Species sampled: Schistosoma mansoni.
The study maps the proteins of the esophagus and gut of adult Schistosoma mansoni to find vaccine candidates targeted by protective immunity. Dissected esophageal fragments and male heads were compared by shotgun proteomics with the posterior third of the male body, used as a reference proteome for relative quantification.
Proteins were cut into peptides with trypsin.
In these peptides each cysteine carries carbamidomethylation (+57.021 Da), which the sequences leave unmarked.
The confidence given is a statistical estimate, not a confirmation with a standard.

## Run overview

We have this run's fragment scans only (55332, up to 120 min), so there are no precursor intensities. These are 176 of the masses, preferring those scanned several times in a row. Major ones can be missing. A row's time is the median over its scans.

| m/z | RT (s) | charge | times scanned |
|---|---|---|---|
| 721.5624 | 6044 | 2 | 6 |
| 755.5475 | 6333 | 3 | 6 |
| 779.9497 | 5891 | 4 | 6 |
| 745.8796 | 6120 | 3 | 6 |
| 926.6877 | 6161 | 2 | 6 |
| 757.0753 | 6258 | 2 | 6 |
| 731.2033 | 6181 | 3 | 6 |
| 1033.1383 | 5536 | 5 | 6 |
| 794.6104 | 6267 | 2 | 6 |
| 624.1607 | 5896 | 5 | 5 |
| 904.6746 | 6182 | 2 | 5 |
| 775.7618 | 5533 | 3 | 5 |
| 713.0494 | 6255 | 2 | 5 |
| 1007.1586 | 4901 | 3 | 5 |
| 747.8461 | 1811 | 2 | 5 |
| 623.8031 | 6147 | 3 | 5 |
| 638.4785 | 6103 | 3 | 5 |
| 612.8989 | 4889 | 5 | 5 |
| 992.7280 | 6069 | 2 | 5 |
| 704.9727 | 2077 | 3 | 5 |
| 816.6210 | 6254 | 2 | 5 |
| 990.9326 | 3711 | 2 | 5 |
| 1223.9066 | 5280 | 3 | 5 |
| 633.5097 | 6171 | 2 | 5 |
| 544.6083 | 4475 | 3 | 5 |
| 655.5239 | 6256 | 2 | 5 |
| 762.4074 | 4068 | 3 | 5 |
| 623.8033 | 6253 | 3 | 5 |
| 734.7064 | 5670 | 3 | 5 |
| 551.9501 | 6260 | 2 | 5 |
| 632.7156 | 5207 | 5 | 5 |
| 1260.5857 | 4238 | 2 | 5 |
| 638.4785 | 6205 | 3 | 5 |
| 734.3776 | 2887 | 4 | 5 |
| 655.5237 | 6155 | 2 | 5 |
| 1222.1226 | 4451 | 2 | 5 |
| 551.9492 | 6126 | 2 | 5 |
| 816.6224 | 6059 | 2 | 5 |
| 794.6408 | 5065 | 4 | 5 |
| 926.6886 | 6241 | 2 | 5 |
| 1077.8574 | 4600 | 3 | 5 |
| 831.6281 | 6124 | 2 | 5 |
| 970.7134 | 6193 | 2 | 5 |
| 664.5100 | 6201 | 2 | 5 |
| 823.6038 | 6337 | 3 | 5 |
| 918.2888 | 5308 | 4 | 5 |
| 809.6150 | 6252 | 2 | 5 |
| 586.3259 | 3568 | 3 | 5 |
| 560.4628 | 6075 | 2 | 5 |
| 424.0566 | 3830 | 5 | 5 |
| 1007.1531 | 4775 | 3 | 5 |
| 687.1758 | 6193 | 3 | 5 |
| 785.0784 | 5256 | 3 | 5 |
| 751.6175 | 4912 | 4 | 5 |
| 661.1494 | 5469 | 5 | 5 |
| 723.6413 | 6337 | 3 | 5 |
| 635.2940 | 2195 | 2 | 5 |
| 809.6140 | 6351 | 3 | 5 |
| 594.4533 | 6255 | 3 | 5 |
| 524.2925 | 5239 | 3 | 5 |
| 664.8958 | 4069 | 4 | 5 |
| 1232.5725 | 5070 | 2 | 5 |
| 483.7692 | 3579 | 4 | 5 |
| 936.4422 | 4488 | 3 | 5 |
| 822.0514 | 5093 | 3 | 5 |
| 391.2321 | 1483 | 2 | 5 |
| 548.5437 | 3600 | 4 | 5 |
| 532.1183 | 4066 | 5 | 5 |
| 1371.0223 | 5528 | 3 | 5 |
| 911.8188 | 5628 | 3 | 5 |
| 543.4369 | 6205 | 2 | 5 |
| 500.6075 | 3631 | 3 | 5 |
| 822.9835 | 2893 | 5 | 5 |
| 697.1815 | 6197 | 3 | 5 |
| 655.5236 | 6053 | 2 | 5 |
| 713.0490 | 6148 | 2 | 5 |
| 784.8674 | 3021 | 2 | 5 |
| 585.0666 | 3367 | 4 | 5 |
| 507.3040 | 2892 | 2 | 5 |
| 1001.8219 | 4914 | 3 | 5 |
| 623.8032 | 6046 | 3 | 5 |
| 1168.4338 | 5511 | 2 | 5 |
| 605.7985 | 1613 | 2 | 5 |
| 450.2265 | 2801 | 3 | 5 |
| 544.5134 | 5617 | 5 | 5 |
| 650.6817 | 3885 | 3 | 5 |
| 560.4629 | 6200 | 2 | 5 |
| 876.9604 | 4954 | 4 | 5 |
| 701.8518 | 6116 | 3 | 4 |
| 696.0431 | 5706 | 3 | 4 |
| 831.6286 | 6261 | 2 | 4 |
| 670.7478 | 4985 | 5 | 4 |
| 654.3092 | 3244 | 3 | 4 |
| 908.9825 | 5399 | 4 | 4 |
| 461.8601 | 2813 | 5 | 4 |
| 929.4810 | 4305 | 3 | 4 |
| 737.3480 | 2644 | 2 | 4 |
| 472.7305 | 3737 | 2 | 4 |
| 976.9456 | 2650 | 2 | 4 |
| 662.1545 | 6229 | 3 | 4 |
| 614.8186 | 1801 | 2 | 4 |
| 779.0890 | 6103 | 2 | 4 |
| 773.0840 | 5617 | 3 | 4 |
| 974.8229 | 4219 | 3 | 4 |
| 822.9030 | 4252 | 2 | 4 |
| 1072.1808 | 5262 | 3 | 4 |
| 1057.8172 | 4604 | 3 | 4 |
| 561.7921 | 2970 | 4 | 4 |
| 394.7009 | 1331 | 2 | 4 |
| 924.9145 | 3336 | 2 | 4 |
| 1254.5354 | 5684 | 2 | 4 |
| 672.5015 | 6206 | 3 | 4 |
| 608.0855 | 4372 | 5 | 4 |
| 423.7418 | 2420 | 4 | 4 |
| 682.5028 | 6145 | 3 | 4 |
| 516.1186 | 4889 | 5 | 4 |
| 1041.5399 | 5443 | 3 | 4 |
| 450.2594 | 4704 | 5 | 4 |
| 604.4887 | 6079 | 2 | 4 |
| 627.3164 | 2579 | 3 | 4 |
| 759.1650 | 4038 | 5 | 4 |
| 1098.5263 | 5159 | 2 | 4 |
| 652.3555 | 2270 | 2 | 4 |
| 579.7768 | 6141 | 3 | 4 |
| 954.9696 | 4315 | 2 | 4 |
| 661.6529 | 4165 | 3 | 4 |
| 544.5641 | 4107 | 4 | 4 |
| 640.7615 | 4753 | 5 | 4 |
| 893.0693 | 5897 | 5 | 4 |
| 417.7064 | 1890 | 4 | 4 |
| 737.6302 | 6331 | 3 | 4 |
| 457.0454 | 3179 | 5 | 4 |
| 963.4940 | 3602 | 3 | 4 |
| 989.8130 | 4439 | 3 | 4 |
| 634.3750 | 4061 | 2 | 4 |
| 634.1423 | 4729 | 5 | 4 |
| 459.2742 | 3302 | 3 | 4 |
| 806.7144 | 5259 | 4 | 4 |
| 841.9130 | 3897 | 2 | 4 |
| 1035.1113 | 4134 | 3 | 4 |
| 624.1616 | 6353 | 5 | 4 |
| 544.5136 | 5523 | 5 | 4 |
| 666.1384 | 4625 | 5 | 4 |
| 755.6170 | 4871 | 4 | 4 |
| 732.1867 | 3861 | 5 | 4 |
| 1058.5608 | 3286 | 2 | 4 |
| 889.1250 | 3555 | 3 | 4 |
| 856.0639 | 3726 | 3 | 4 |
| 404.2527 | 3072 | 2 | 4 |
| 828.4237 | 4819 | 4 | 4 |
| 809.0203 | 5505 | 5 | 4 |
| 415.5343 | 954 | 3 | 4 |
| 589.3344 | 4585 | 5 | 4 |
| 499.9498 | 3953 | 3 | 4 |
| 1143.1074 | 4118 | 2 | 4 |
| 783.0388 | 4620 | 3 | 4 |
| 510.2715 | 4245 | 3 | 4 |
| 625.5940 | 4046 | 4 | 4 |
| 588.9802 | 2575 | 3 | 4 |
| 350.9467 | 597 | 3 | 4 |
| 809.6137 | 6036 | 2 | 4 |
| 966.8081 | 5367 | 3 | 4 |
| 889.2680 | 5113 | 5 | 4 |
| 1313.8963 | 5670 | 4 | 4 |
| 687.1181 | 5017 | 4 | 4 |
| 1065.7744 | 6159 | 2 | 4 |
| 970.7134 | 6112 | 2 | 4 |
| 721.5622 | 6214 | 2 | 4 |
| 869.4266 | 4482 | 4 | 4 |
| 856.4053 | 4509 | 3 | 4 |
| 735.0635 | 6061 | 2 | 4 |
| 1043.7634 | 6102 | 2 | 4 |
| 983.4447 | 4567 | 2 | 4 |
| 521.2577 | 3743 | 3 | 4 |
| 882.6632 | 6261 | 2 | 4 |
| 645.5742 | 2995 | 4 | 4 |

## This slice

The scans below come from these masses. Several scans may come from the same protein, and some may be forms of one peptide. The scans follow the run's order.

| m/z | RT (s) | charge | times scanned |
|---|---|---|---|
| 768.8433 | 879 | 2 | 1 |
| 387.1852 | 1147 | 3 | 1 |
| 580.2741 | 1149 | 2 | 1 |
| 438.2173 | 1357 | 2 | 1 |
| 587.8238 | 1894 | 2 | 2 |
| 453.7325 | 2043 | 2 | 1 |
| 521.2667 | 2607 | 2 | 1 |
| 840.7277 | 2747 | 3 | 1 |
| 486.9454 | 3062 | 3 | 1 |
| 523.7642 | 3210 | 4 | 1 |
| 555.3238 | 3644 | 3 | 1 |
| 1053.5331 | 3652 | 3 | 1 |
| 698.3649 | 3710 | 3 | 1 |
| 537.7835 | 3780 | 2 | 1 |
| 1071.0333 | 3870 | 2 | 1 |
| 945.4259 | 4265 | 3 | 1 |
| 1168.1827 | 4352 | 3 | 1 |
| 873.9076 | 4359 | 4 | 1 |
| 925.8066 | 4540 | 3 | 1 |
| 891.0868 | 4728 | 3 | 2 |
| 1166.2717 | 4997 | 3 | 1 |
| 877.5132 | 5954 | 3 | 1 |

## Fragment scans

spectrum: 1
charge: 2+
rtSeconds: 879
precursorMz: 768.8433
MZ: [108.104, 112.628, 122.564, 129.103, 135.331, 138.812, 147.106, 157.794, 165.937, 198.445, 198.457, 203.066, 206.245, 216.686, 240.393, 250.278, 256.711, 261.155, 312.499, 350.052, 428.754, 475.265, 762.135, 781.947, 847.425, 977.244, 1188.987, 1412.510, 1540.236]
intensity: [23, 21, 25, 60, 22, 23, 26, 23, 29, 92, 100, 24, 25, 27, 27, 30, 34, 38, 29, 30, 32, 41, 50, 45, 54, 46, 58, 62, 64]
Possible peptides:
  SDDEKDSDRLDNK, probability 70%
Protein: Islet cell autoantigen, putative (A0A3Q0KL51), if the peptide is right
Marked peaks: 129.103 -> y1-H2O | 203.066 -> b2 | 261.155 -> y2 | 847.425 -> y7

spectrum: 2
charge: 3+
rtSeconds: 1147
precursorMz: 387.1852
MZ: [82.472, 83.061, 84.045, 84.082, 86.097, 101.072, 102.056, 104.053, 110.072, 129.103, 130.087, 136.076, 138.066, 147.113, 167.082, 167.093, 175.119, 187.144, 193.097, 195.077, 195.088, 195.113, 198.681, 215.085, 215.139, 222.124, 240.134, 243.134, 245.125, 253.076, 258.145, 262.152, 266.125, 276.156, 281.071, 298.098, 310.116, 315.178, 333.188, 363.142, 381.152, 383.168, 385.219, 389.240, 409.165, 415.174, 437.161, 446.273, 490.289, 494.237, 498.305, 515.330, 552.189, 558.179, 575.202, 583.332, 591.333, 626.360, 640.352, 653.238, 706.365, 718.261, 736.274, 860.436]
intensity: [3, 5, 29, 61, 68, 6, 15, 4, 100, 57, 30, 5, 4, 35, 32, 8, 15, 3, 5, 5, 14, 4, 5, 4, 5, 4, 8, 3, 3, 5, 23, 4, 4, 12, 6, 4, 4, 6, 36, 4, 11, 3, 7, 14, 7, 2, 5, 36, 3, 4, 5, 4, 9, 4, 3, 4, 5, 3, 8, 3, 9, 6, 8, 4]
Possible peptides:
  QMGHDTTLEK, probability 99%
Protein: 60S acidic ribosomal protein P0 (C4PZS5)
Marked peaks: 84.045 -> Imm-E-H2O | 84.082 -> Imm-K-NH3 | 86.097 -> Imm-L/I | 101.072 -> a1 | 102.056 -> Imm-E | 104.053 -> Imm-M | 110.072 -> Imm-H | 129.103 -> y1-H2O | 130.087 -> y1-NH3 | 147.113 -> y1 | 258.145 -> y2-H2O | 276.156 -> y2 | 310.116 -> internal-GHD | 389.240 -> y3 | 437.161 -> b4-NH3 | 490.289 -> y4 | 552.189 -> b5-NH3 | 591.333 -> y5 | 653.238 -> b6-NH3 | 706.365 -> y6

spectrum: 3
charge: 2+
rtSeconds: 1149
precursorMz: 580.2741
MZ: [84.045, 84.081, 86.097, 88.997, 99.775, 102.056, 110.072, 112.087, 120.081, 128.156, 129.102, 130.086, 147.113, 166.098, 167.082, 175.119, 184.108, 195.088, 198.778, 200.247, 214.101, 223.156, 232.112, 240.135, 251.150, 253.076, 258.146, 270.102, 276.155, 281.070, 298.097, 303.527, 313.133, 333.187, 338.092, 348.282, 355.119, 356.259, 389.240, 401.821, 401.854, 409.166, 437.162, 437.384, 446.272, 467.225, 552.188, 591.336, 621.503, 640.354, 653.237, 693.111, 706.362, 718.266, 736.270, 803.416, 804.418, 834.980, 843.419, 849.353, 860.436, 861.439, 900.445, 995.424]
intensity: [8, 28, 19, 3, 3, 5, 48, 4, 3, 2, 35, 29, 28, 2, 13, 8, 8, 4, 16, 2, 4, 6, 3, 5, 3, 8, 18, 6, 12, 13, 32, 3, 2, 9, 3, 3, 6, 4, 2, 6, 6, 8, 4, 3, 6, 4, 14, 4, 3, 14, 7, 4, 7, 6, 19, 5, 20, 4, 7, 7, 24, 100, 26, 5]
Same neutral mass as scan 2, at another charge and at about the same time. The peaks in common include scan 2's y1, y2, y3, y5 and y6.
Possible peptides:
  QMGHDTTLEK, probability 99%
Protein: 60S acidic ribosomal protein P0 (C4PZS5)
Marked peaks: 84.045 -> Imm-E-H2O | 84.081 -> Imm-K-NH3 | 86.097 -> Imm-L/I | 102.056 -> Imm-E | 110.072 -> Imm-H | 129.102 -> y1-H2O | 130.086 -> y1-NH3 | 147.113 -> y1 | 232.112 -> a2 | 258.146 -> y2-H2O | 276.155 -> y2 | 389.240 -> y3 | 437.162 -> b4-NH3 | 552.188 -> b5-NH3 | 591.336 -> y5 | 653.237 -> b6-NH3 | 706.362 -> y6 | 843.419 -> y7 | 900.445 -> y8 | 995.424 -> b9-H2O

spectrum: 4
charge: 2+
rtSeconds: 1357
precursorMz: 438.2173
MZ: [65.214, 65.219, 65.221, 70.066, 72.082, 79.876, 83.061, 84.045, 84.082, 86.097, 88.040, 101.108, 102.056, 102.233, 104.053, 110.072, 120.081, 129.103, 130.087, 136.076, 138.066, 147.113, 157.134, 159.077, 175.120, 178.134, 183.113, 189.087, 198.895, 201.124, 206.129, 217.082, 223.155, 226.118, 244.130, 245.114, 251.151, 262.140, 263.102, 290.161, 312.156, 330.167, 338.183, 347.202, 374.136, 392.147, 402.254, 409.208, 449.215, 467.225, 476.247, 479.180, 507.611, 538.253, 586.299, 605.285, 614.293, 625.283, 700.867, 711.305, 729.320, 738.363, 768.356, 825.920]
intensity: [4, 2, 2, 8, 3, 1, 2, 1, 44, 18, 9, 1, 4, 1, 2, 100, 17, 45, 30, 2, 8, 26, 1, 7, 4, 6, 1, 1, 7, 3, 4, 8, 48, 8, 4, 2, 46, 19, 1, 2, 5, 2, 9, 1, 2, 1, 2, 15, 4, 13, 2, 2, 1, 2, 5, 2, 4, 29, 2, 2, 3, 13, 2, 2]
Possible peptides:
  HLSEFDK, probability 99%
Protein: 60S acidic ribosomal protein P0 (C4PZS5)
Marked peaks: 84.045 -> Imm-E-H2O | 84.082 -> Imm-K-NH3 | 86.097 -> Imm-L/I | 88.040 -> Imm-D | 101.108 -> Imm-K | 102.056 -> Imm-E | 110.072 -> Imm-H | 120.081 -> Imm-F | 129.103 -> y1-H2O | 130.087 -> y1-NH3 | 147.113 -> y1 | 183.113 -> internal-LS-H2O | 189.087 -> internal-SE-CO | 201.124 -> internal-LS | 217.082 -> internal-SE | 223.155 -> a2 | 244.130 -> y2-H2O | 245.114 -> y2-NH3 | 251.151 -> b2 | 262.140 -> y2 | 263.102 -> internal-FD | 312.156 -> internal-LSE-H2O | 330.167 -> internal-LSE | 338.183 -> b3 | 374.136 -> internal-EFD-H2O | 392.147 -> internal-EFD | 409.208 -> y3 | 449.215 -> b4-H2O | 467.225 -> b4 | 479.180 -> internal-SEFD | 538.253 -> y4 | 586.299 -> a5 | 614.293 -> b5 | 625.283 -> y5 | 711.305 -> b6-H2O | 729.320 -> b6 | 738.363 -> y6

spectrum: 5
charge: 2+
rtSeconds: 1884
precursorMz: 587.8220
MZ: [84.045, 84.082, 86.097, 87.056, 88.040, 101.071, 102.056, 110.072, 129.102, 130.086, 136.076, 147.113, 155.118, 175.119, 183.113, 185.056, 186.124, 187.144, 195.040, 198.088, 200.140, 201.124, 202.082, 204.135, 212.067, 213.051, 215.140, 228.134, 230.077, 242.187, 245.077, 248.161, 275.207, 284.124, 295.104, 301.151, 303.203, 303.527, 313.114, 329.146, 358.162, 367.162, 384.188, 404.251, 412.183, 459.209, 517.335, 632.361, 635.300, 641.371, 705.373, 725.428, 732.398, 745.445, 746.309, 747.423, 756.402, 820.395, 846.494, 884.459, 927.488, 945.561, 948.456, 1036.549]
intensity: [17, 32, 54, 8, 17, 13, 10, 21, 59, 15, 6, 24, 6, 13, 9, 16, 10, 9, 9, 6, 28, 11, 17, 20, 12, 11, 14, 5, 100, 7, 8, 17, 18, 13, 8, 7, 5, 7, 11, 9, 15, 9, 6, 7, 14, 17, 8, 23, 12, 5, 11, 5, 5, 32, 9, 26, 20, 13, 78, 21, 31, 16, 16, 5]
Possible peptides:
  DNVTLDEIKK, probability 99%
Protein: protein-serine/threonine phosphatase (G4V8L2)
Marked peaks: 84.045 -> Imm-E-H2O | 84.082 -> Imm-K-NH3 | 86.097 -> Imm-L/I | 87.056 -> Imm-N | 88.040 -> a1 | 102.056 -> Imm-E | 129.102 -> y1-H2O | 130.086 -> y1-NH3 | 147.113 -> y1 | 183.113 -> internal-VT-H2O | 187.144 -> internal-TL-CO | 201.124 -> internal-VT | 202.082 -> a2 | 212.067 -> b2-H2O | 213.051 -> b2-NH3 | 215.140 -> internal-TL | 230.077 -> b2 | 242.187 -> internal-IK | 245.077 -> internal-DE | 275.207 -> y2 | 301.151 -> a3 | 329.146 -> b3 | 358.162 -> internal-LDE | 412.183 -> b4-H2O | 459.209 -> internal-TLDE | 517.335 -> y4 | 632.361 -> y5 | 745.445 -> y6 | 846.494 -> y7 | 945.561 -> y8

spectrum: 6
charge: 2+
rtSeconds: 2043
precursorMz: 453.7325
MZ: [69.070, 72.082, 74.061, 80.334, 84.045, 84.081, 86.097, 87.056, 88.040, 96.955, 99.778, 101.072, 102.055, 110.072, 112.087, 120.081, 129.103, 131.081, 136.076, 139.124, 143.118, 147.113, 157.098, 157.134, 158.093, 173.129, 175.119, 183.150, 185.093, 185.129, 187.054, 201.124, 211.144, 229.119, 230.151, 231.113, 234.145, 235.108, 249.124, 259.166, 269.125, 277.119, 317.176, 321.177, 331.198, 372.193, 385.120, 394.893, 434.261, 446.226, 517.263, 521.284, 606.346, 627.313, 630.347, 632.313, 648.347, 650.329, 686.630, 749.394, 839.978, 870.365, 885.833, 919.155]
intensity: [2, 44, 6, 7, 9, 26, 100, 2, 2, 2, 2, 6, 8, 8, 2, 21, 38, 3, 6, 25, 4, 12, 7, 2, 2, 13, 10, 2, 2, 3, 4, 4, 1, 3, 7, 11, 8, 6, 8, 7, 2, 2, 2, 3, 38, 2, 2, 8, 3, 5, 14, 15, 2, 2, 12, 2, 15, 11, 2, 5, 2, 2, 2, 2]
Possible peptides:
  EFLADPSK, probability 99%
Protein: 60S acidic ribosomal protein P0 (C4PZS5)
Marked peaks: 84.045 -> Imm-E-H2O | 84.081 -> Imm-K-NH3 | 86.097 -> Imm-L/I | 88.040 -> Imm-D | 102.055 -> a1 | 120.081 -> Imm-F | 129.103 -> y1-H2O | 147.113 -> y1 | 234.145 -> y2 | 249.124 -> a2 | 277.119 -> b2 | 331.198 -> y3 | 372.193 -> b3-H2O | 446.226 -> y4 | 517.263 -> y5 | 630.347 -> y6

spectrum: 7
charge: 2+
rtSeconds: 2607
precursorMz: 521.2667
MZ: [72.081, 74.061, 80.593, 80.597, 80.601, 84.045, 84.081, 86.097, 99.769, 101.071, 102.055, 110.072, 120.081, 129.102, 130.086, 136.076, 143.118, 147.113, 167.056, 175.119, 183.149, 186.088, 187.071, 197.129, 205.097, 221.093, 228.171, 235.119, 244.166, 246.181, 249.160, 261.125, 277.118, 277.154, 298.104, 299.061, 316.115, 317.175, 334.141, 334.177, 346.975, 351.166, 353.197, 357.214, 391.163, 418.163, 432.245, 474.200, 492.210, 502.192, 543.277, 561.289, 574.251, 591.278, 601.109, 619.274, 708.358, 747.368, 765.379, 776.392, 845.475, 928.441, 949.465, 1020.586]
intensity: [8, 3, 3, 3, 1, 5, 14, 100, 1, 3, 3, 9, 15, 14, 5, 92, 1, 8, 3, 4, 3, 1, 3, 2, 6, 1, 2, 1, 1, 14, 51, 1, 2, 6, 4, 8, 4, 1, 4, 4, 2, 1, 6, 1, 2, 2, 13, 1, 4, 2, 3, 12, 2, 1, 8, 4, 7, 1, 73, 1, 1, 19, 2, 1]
Possible peptides:
  LYGFEGEVK, probability 99%
Protein: protein-serine/threonine phosphatase (G4V8L2)
Marked peaks: 72.081 -> Imm-V | 84.045 -> Imm-E-H2O | 84.081 -> Imm-K-NH3 | 86.097 -> Imm-L/I | 102.055 -> Imm-E | 120.081 -> Imm-F | 129.102 -> y1-H2O | 130.086 -> y1-NH3 | 136.076 -> Imm-Y | 147.113 -> y1 | 187.071 -> internal-EG | 205.097 -> internal-GF | 221.093 -> internal-YG | 228.171 -> y2-H2O | 246.181 -> y2 | 249.160 -> a2 | 277.118 -> internal-FE | 277.154 -> b2 | 298.104 -> internal-EGE-H2O | 316.115 -> internal-EGE | 334.141 -> internal-GFE | 334.177 -> b3 | 357.214 -> y3-H2O | 391.163 -> internal-GFEG | 432.245 -> y4 | 543.277 -> y5-H2O | 561.289 -> y5 | 708.358 -> y6 | 747.368 -> y7-H2O | 765.379 -> y7 | 928.441 -> y8

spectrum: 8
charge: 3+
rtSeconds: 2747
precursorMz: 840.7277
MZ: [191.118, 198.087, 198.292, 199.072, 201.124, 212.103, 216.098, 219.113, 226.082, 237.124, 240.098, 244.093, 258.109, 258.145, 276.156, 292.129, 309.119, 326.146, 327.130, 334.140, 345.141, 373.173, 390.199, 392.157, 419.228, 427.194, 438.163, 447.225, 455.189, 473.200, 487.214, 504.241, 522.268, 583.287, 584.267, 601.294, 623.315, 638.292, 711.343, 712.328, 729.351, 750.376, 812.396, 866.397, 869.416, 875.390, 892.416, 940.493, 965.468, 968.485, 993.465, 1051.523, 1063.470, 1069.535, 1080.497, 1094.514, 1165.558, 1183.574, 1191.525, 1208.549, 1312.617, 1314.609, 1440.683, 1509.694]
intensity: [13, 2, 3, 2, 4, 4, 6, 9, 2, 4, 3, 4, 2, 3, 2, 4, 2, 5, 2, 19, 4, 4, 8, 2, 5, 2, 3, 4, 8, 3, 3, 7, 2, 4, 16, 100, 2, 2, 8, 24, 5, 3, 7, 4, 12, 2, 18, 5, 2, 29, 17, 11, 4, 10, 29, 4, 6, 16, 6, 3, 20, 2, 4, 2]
Possible peptides:
  FADILDHGVTNEQSTYQPNNEK, probability 99%
Protein: Large ribosomal subunit protein eL6 (A0A5K4FBP0)
Marked peaks: 191.118 -> a2 | 198.087 -> internal-TN-H2O | 201.124 -> internal-VT | 212.103 -> internal-PN | 216.098 -> internal-TN | 219.113 -> b2 | 226.082 -> internal-NE-H2O | 240.098 -> internal-EQ-H2O | 244.093 -> internal-NE | 258.109 -> internal-EQ | 258.145 -> y2-H2O | 276.156 -> y2 | 292.129 -> internal-YQ | 326.146 -> internal-PNN | 327.130 -> internal-TNE-H2O | 334.140 -> b3 | 345.141 -> internal-TNE | 373.173 -> y3-NH3 | 390.199 -> y3 | 419.228 -> a4 | 447.225 -> b4 | 455.189 -> internal-PNNE | 473.200 -> internal-TNEQ | 487.214 -> y4-NH3 | 504.241 -> y4 | 583.287 -> y5-H2O | 584.267 -> y5-NH3 | 601.294 -> y5 | 711.343 -> y6-H2O | 712.328 -> y6-NH3 | 729.351 -> y6 | 812.396 -> b7 | 869.416 -> b8 | 875.390 -> y7-NH3 | 892.416 -> y7 | 940.493 -> a9 | 968.485 -> b9 | 993.465 -> y8 | 1051.523 -> b10-H2O | 1063.470 -> y9-NH3 | 1069.535 -> b10 | 1080.497 -> y9 | 1165.558 -> b11-H2O | 1183.574 -> b11 | 1191.525 -> y10-NH3 | 1208.549 -> y10 | 1312.617 -> b12 | 1440.683 -> b13 | 1509.694 -> b14-H2O

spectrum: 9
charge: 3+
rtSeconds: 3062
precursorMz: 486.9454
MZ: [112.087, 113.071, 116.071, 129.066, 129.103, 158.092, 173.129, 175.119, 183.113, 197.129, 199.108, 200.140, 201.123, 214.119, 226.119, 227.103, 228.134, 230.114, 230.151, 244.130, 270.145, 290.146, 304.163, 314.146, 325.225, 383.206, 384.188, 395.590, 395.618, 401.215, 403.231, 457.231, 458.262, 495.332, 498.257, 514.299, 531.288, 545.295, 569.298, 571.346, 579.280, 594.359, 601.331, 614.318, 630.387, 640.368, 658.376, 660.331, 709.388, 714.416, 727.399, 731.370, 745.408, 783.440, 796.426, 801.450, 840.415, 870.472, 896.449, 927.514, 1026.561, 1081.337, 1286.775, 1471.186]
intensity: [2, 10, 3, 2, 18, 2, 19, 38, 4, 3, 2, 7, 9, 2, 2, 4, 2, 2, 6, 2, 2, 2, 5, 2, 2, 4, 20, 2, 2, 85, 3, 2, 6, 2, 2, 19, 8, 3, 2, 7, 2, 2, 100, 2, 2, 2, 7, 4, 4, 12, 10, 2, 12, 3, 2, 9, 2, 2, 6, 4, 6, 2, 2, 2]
Possible peptides:
  TKIDLSSLSLPER, probability 98%
Protein: Large ribosomal subunit protein eL6 (A0A5K4FBP0)
Marked peaks: 112.087 -> Imm-R-NH3 | 158.092 -> y1-NH3 | 173.129 -> internal-LS-CO | 175.119 -> y1 | 183.113 -> internal-LS-H2O | 199.108 -> internal-PE-CO | 201.123 -> internal-LS | 227.103 -> internal-PE | 230.151 -> b2 | 304.163 -> y2 | 325.225 -> b3-H2O | 383.206 -> y3-H2O | 384.188 -> y3-NH3 | 401.215 -> y3 | 458.262 -> b4 | 514.299 -> y4 | 571.346 -> b5 | 601.331 -> y5 | 630.387 -> a6 | 640.368 -> b6-H2O | 658.376 -> b6 | 714.416 -> y6 | 727.399 -> b7-H2O | 745.408 -> b7 | 783.440 -> y7-H2O | 801.450 -> y7 | 870.472 -> y8-H2O | 927.514 -> b9-H2O

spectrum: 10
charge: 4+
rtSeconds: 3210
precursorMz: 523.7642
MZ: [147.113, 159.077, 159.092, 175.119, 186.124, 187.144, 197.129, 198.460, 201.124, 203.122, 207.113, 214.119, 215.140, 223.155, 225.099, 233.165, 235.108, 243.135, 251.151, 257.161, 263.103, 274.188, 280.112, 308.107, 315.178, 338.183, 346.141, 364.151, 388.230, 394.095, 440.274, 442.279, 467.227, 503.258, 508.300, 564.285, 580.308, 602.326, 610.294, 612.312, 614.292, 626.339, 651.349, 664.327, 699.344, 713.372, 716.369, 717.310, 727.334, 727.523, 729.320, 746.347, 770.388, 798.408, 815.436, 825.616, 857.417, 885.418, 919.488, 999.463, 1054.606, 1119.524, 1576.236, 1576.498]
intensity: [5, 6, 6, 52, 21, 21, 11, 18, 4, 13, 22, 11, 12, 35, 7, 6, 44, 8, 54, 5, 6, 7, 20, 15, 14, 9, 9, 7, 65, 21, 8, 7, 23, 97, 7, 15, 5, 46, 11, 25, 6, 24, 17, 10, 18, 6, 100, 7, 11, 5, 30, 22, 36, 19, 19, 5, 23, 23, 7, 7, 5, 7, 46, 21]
Compared with scan 4, this peptide measures about 1216.61 Da heavier. Shared peaks include scan 4's b2, b3, b4, b5 and b6.
Possible peptides:
  HLSEFDKCFIVNVDNVR, probability 99%
Protein: 60S acidic ribosomal protein P0 (C4PZS5)
Marked peaks: 175.119 -> y1 | 186.124 -> internal-VN-CO | 201.124 -> internal-LS | 214.119 -> internal-VN | 223.155 -> a2 | 251.151 -> b2 | 257.161 -> y2-NH3 | 274.188 -> y2 | 280.112 -> internal-CF-CO | 308.107 -> internal-CF | 338.183 -> b3 | 388.230 -> y3 | 467.227 -> b4 | 503.258 -> y4 | 602.326 -> y5 | 614.292 -> b5 | 699.344 -> y6-NH3 | 716.369 -> y6 | 729.320 -> b6 | 798.408 -> y7-NH3 | 815.436 -> y7 | 857.417 -> b7
Likely interfering peptide: DFTLEELQSFDGSGEHKR (4+, m/z 524.50): 263.103 -> b2 | 364.151 -> b3 | 440.274 -> y3 | 626.339 -> y5 | 713.372 -> y6 | 770.388 -> y7 | 885.418 -> y8 | 1119.524 -> y10

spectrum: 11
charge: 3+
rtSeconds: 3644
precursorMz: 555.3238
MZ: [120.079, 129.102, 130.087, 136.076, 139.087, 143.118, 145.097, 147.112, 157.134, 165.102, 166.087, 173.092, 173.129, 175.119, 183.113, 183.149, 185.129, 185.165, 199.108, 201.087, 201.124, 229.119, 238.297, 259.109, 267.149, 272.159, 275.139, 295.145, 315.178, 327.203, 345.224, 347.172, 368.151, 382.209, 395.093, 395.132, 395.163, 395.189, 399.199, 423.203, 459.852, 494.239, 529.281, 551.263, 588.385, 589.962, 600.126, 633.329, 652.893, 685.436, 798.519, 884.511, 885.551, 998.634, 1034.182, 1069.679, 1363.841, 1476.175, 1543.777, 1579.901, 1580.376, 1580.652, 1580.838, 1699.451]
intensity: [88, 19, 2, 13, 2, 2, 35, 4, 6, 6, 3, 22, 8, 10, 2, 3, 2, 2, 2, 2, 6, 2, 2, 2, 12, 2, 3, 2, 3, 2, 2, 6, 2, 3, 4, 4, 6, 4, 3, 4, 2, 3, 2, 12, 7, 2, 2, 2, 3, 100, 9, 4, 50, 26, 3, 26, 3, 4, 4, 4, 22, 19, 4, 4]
Possible peptides:
  TAFFQALSIPTKIAR, probability 99%
Protein: 60S acidic ribosomal protein P0 (C4PZS5)
Marked peaks: 120.079 -> Imm-F | 145.097 -> a2 | 157.134 -> internal-AL-CO | 173.092 -> b2 | 173.129 -> internal-LS-CO | 175.119 -> y1 | 183.113 -> internal-LS-H2O | 185.129 -> internal-AL | 199.108 -> internal-PT | 201.124 -> internal-LS | 267.149 -> internal-FF-CO | 272.159 -> internal-ALS | 295.145 -> internal-FF | 327.203 -> internal-PTK | 347.172 -> internal-FQA | 423.203 -> internal-FFQ | 494.239 -> internal-AFFQ | 588.385 -> y5 | 685.436 -> y6 | 798.519 -> y7 | 885.551 -> y8 | 998.634 -> y9 | 1069.679 -> y10

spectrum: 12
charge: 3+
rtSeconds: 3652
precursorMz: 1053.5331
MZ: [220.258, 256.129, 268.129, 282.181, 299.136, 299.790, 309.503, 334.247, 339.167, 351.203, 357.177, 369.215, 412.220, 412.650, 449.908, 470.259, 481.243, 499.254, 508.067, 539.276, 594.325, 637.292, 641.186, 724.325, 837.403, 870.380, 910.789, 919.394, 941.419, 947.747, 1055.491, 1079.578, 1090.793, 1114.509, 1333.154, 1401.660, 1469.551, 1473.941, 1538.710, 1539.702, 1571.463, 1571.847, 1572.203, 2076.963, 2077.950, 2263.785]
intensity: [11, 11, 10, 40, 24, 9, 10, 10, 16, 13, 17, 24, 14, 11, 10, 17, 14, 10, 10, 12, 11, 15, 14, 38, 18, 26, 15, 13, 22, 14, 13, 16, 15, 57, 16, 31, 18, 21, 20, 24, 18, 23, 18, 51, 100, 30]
Possible peptides:
  STPAISPNSLIPVDEVHSTVYNISSSSNSR, probability 90%
Protein: Large ribosomal subunit protein eL6 (A0A5K4FBP0)
Marked peaks: 268.129 -> b3-H2O | 282.181 -> internal-PAI | 299.136 -> internal-SPN | 339.167 -> b4-H2O | 357.177 -> b4 | 369.215 -> internal-PAIS | 412.220 -> internal-ISPN | 470.259 -> b5 | 539.276 -> b6-H2O | 637.292 -> y6 | 724.325 -> y7 | 837.403 -> y8 | 941.419 -> y17²⁺ | 1114.509 -> y10 | 1401.660 -> y13 | 1538.710 -> y14 | 1539.702 -> y14+i | 2077.950 -> y19

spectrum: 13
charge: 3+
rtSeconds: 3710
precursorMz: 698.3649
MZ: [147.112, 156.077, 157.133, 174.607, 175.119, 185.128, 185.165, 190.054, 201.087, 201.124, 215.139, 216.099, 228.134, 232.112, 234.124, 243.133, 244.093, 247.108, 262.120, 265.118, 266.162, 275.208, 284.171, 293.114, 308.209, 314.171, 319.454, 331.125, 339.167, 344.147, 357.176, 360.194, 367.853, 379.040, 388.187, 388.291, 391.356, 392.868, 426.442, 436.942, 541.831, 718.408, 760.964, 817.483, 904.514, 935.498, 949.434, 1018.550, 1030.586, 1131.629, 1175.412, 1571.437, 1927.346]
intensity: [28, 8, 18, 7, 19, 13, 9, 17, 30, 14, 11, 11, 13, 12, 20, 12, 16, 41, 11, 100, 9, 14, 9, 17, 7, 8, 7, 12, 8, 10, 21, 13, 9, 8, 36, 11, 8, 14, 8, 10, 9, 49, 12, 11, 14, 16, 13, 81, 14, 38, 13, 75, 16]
Possible peptides:
  EYLAELNELNSVTNDLKK, probability 99%
Protein: Putative ikappab kinase complex-associated protein (A0A3Q0KNT3)
Marked peaks: 147.112 -> y1 | 265.118 -> a2 | 275.208 -> y2 | 293.114 -> b2 | 314.171 -> internal-LAE | 331.125 -> internal-TND | 339.167 -> internal-ELN-H2O | 357.176 -> internal-ELN | 388.187 -> b3-H2O | 388.291 -> y3 | 718.408 -> y6 | 817.483 -> y7 | 904.514 -> y8 | 1018.550 -> y9 | 1131.629 -> y10

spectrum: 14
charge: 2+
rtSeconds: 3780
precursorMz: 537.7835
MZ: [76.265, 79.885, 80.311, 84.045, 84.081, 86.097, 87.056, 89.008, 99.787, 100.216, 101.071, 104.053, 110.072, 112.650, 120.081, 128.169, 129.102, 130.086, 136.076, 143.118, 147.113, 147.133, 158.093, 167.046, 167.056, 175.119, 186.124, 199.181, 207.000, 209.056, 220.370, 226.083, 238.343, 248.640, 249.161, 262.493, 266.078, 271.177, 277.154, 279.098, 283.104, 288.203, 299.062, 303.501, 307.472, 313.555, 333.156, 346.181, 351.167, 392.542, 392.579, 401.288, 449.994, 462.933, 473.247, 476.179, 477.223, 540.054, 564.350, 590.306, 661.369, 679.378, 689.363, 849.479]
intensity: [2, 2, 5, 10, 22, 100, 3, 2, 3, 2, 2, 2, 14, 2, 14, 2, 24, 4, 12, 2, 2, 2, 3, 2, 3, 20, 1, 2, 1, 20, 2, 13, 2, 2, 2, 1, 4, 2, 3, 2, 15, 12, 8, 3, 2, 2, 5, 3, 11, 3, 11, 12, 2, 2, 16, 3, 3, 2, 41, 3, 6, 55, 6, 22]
Possible peptides:
  (pyro)-QNGLDYIIR, probability 99%
Protein: protein-serine/threonine phosphatase (G4V8L2)
Marked peaks: 84.045 -> a1 | 86.097 -> Imm-L/I | 87.056 -> Imm-N | 101.071 -> Imm-Q | 136.076 -> Imm-Y | 158.093 -> y1-NH3 | 175.119 -> y1 | 209.056 -> b2-NH3 | 226.083 -> b2 | 249.161 -> internal-YI-CO | 266.078 -> b3-NH3 | 271.177 -> y2-NH3 | 277.154 -> internal-YI | 279.098 -> internal-DY | 283.104 -> b3 | 288.203 -> y2 | 401.288 -> y3 | 564.350 -> y4 | 661.369 -> y5-H2O | 679.378 -> y5 | 849.479 -> y7

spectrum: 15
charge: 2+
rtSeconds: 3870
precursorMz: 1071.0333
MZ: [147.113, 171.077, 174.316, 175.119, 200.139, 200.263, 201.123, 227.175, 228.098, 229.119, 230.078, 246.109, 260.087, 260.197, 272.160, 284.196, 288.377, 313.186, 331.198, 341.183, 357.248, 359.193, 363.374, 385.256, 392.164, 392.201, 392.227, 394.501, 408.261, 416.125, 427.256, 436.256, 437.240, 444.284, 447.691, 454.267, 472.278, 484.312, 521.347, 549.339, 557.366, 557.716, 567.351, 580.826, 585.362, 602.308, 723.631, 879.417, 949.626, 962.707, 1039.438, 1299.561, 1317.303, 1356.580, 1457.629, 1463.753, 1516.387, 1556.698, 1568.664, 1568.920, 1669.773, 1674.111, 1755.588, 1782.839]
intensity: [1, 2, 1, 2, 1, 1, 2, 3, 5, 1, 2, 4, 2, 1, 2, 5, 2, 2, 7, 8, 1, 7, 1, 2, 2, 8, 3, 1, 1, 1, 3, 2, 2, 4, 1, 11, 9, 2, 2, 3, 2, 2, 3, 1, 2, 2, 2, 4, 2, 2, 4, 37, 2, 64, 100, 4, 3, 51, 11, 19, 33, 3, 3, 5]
Possible peptides:
  STGLLLVTGPYCYNGCPLR, probability 99%
Protein: Large ribosomal subunit protein eL6 (A0A5K4FBP0)
Marked peaks: 171.077 -> b2-H2O | 175.119 -> y1 | 201.123 -> internal-VT | 227.175 -> internal-LL | 228.098 -> b3-H2O | 246.109 -> b3 | 272.160 -> internal-TGL | 284.196 -> internal-GLL | 331.198 -> a4 | 341.183 -> b4-H2O | 359.193 -> b4 | 385.256 -> y3 | 444.284 -> a5 | 454.267 -> b5-H2O | 472.278 -> b5 | 557.366 -> a6 | 567.351 -> b6-H2O | 585.362 -> b6 | 602.308 -> y5 | 879.417 -> y7 | 1039.438 -> y8 | 1299.561 -> y10 | 1356.580 -> y11 | 1457.629 -> y12 | 1556.698 -> y13 | 1669.773 -> y14

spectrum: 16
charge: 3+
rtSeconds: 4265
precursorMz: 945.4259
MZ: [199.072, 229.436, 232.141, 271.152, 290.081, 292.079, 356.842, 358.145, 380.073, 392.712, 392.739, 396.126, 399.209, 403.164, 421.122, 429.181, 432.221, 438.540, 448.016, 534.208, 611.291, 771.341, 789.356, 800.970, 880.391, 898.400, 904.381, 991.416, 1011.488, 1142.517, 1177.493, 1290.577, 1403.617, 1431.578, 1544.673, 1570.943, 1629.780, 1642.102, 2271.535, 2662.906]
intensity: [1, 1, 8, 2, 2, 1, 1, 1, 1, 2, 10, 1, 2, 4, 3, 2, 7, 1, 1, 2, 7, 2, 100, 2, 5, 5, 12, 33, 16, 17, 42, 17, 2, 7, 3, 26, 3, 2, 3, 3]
Possible peptides:
  NRQPDEGTIMCELLWSDPMEAEGR, probability 99%
Protein: protein-serine/threonine phosphatase (G4V8L2)
Marked peaks: 232.141 -> y2 | 271.152 -> b2 | 290.081 -> internal-CE | 292.079 -> internal-MC | 358.145 -> internal-PME | 399.209 -> b3 | 403.164 -> internal-CEL | 421.122 -> internal-MCE | 429.181 -> internal-PMEA | 432.221 -> y4 | 534.208 -> internal-IMCE | 611.291 -> b5 | 771.341 -> y7-H2O | 789.356 -> y7 | 880.391 -> b8-H2O | 898.400 -> b8 | 904.381 -> y8 | 991.416 -> y9 | 1011.488 -> b9 | 1142.517 -> b10 | 1177.493 -> y10 | 1290.577 -> y11 | 1431.578 -> b12 | 1544.673 -> b13

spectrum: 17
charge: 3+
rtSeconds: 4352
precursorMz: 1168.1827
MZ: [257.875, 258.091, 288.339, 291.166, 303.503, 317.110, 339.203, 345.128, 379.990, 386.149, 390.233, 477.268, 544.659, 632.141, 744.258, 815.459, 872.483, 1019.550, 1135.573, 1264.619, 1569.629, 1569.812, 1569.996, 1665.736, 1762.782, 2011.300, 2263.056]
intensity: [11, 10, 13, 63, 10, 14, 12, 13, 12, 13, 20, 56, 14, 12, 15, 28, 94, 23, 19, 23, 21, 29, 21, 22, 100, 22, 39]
Possible peptides:
  DGFTNDSEAVFSDLNQPCQNEDFGPLQSVGSK, probability 90%
Protein: Islet cell autoantigen, putative (A0A3Q0KL51)
Marked peaks: 258.091 -> internal-PC | 291.166 -> y3 | 317.110 -> internal-NDS | 339.203 -> internal-PLQ | 386.149 -> internal-QPC | 390.233 -> y4 | 477.268 -> y5 | 744.258 -> internal-PCQNED | 815.459 -> y8 | 872.483 -> y9 | 1019.550 -> y10 | 1665.736 -> y15 | 1762.782 -> y16

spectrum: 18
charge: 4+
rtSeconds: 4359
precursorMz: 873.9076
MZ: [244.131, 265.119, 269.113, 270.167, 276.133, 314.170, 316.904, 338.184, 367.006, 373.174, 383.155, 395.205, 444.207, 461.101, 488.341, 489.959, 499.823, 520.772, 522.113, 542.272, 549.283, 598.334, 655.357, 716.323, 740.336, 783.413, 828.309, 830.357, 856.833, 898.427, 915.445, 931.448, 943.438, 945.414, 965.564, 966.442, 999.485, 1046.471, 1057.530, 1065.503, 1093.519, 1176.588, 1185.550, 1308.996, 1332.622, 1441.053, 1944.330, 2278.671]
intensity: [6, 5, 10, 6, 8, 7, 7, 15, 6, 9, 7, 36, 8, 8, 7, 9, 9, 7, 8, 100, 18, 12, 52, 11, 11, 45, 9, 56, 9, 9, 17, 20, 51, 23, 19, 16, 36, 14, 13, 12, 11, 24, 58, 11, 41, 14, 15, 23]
Possible peptides:
  DKEAIDSADTFNPEFTHQIFGESEQIFGYR with an M+1 precursor, probability 85%
Protein: Histone acetyltransferase type B catalytic subunit (A0A3Q0KTR2)
Marked peaks: 244.131 -> b2 | 314.170 -> internal-EAI | 338.184 -> y2 | 373.174 -> b3 | 395.205 -> y3 | 444.207 -> b4 | 542.272 -> y4 | 655.357 -> y5 | 740.336 -> internal-PEFTHQ | 783.413 -> y6 | 945.414 -> b9 | 999.485 -> y8 | 1046.471 -> b10 | 1185.550 -> y10 | 1332.622 -> y11

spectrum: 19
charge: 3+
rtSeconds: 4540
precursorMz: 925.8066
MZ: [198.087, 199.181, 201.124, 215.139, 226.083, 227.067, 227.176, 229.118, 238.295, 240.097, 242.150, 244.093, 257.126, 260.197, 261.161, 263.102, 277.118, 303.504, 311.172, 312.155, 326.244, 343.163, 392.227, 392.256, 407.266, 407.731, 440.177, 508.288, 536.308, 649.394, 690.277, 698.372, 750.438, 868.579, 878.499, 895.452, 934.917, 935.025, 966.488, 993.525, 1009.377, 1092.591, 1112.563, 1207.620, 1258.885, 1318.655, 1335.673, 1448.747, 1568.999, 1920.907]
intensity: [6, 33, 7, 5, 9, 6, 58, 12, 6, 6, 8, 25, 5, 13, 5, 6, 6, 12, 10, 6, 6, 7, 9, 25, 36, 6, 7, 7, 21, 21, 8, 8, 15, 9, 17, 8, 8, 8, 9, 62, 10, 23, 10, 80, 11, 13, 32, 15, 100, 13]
Possible peptides:
  ILVENEQSAQQSLQDVDQTLEFLK, probability 99%
Protein: Prefoldin subunit 3 (G4VDV2)
Marked peaks: 199.181 -> a2 | 201.124 -> internal-SL | 215.139 -> internal-TL | 226.083 -> internal-EN-H2O | 227.176 -> b2 | 229.118 -> internal-VE | 242.150 -> internal-LQ | 244.093 -> internal-EN | 257.126 -> internal-QQ | 260.197 -> y2 | 261.161 -> internal-FL | 277.118 -> internal-EF | 326.244 -> b3 | 343.163 -> internal-VEN | 407.266 -> y3 | 536.308 -> y4 | 649.394 -> y5 | 698.372 -> b6 | 750.438 -> y6 | 878.499 -> y7 | 895.452 -> b8-H2O | 966.488 -> b9-H2O | 993.525 -> y8 | 1092.591 -> y9 | 1112.563 -> b10 | 1207.620 -> y10 | 1318.655 -> y11-NH3 | 1335.673 -> y11

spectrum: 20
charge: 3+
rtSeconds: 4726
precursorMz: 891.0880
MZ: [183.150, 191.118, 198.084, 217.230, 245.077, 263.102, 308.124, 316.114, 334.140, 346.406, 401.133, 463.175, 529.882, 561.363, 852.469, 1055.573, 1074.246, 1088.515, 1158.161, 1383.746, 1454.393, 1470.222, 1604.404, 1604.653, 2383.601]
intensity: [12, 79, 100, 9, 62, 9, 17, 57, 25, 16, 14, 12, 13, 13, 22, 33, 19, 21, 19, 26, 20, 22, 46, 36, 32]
Possible peptides:
  AFDEAADEYFESQLHEEVSTLLK, probability 60%
Protein: Histone acetyltransferase type B catalytic subunit (A0A3Q0KTR2), if the peptide is right
Marked peaks: 191.118 -> a2 | 316.114 -> internal-DEA | 334.140 -> b3 | 463.175 -> b4 | 561.363 -> y5 | 1055.573 -> y9 | 1383.746 -> y12

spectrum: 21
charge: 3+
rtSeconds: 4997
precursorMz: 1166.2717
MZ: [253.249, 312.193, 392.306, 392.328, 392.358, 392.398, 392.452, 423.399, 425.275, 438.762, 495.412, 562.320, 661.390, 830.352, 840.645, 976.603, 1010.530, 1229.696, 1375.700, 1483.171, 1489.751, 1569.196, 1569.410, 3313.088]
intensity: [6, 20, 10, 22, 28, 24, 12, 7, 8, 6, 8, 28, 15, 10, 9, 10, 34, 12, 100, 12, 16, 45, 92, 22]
Possible peptides:
  TPILPSHLLEQEFQNLFNPDTSNSIVTQSVK, probability 60%
Protein: Islet cell autoantigen, putative (A0A3Q0KL51), if the peptide is right
Marked peaks: 312.193 -> b3 | 425.275 -> b4 | 562.320 -> y5 | 661.390 -> y6 | 1229.696 -> b11 | 1375.700 -> y13 | 1489.751 -> y14

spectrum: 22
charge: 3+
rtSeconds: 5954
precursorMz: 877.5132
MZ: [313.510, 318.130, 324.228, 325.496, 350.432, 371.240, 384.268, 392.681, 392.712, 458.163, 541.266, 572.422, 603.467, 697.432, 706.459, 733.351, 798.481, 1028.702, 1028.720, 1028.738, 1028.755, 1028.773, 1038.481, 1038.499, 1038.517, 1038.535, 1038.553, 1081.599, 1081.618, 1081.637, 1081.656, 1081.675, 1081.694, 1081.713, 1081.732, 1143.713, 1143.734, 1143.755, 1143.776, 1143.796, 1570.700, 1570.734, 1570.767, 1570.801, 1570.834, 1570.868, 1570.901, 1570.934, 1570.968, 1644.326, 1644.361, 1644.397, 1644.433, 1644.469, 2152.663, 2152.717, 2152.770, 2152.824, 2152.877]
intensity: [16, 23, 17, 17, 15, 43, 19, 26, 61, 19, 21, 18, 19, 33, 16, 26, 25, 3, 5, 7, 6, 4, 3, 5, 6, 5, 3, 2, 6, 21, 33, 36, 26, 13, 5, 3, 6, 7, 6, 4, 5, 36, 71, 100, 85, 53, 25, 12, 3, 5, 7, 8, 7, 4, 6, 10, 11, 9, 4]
Possible peptides:
  QLPQTQQVDLATLIGLITGVGIPVR, probability 60%
Protein: GPI ethanolamine phosphate transferase 2 (A0A3Q0KGQ9), if the peptide is right
Marked peaks: 371.240 -> y3 | 697.432 -> y7 | 798.481 -> y8 | 1038.517 -> b9 | 1081.675 -> y11

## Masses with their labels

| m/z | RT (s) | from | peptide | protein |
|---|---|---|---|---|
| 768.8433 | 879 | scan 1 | SDDEKDSDRLDNK (uncertain) | Islet cell autoantigen, putative (A0A3Q0KL51), if the peptide is right |
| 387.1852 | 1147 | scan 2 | QMGHDTTLEK | 60S acidic ribosomal protein P0 (C4PZS5) |
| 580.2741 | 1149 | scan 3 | QMGHDTTLEK | 60S acidic ribosomal protein P0 (C4PZS5) |
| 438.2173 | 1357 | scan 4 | HLSEFDK | 60S acidic ribosomal protein P0 (C4PZS5) |
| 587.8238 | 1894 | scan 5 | DNVTLDEIKK | protein-serine/threonine phosphatase (G4V8L2) |
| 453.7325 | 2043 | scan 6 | EFLADPSK | 60S acidic ribosomal protein P0 (C4PZS5) |
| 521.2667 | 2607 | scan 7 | LYGFEGEVK | protein-serine/threonine phosphatase (G4V8L2) |
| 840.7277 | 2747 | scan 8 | FADILDHGVTNEQSTYQPNNEK | Large ribosomal subunit protein eL6 (A0A5K4FBP0) |
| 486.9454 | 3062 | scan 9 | TKIDLSSLSLPER | Large ribosomal subunit protein eL6 (A0A5K4FBP0) |
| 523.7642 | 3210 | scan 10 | HLSEFDKCFIVNVDNVR | 60S acidic ribosomal protein P0 (C4PZS5) |
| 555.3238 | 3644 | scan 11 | TAFFQALSIPTKIAR | 60S acidic ribosomal protein P0 (C4PZS5) |
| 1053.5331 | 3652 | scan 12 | STPAISPNSLIPVDEVHSTVYNISSSSNSR | Large ribosomal subunit protein eL6 (A0A5K4FBP0) |
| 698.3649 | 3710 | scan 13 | EYLAELNELNSVTNDLKK | Putative ikappab kinase complex-associated protein (A0A3Q0KNT3) |
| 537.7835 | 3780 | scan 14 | (pyro)-QNGLDYIIR | protein-serine/threonine phosphatase (G4V8L2) |
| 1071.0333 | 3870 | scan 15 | STGLLLVTGPYCYNGCPLR | Large ribosomal subunit protein eL6 (A0A5K4FBP0) |
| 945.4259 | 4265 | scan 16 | NRQPDEGTIMCELLWSDPMEAEGR | protein-serine/threonine phosphatase (G4V8L2) |
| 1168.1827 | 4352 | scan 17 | DGFTNDSEAVFSDLNQPCQNEDFGPLQSVGSK | Islet cell autoantigen, putative (A0A3Q0KL51) |
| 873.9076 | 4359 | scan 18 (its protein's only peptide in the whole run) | DKEAIDSADTFNPEFTHQIFGESEQIFGYR with an M+1 precursor | Histone acetyltransferase type B catalytic subunit (A0A3Q0KTR2) (rests on one peptide) |
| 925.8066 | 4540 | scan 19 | ILVENEQSAQQSLQDVDQTLEFLK | Prefoldin subunit 3 (G4VDV2) |
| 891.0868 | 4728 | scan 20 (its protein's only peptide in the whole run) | AFDEAADEYFESQLHEEVSTLLK (uncertain) | Histone acetyltransferase type B catalytic subunit (A0A3Q0KTR2), if the peptide is right (rests on one peptide) |
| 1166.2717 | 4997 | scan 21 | TPILPSHLLEQEFQNLFNPDTSNSIVTQSVK (uncertain) | Islet cell autoantigen, putative (A0A3Q0KL51), if the peptide is right |
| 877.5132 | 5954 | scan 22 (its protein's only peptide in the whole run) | QLPQTQQVDLATLIGLITGVGIPVR (uncertain) | GPI ethanolamine phosphate transferase 2 (A0A3Q0KGQ9), if the peptide is right (rests on one peptide) |

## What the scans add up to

- Scans 2, 3, 4, 6, 10 and 11: 5 peptides of 60S acidic ribosomal protein P0 (C4PZS5). These scans cover residues 20-36, 68-77, 135-149 and 267-274 of its 318 residues.
- Scans 5, 7, 14 and 16: 4 peptides of protein-serine/threonine phosphatase (G4V8L2). These scans cover residues 297-305, 344-353, 357-380 and 402-410 of its 487 residues.
- Scans 8, 9, 12 and 15: 4 peptides of Large ribosomal subunit protein eL6 (A0A5K4FBP0). These scans cover residues 1084-1113, 1298-1316, 1328-1340 and 1365-1386 of its 1431 residues.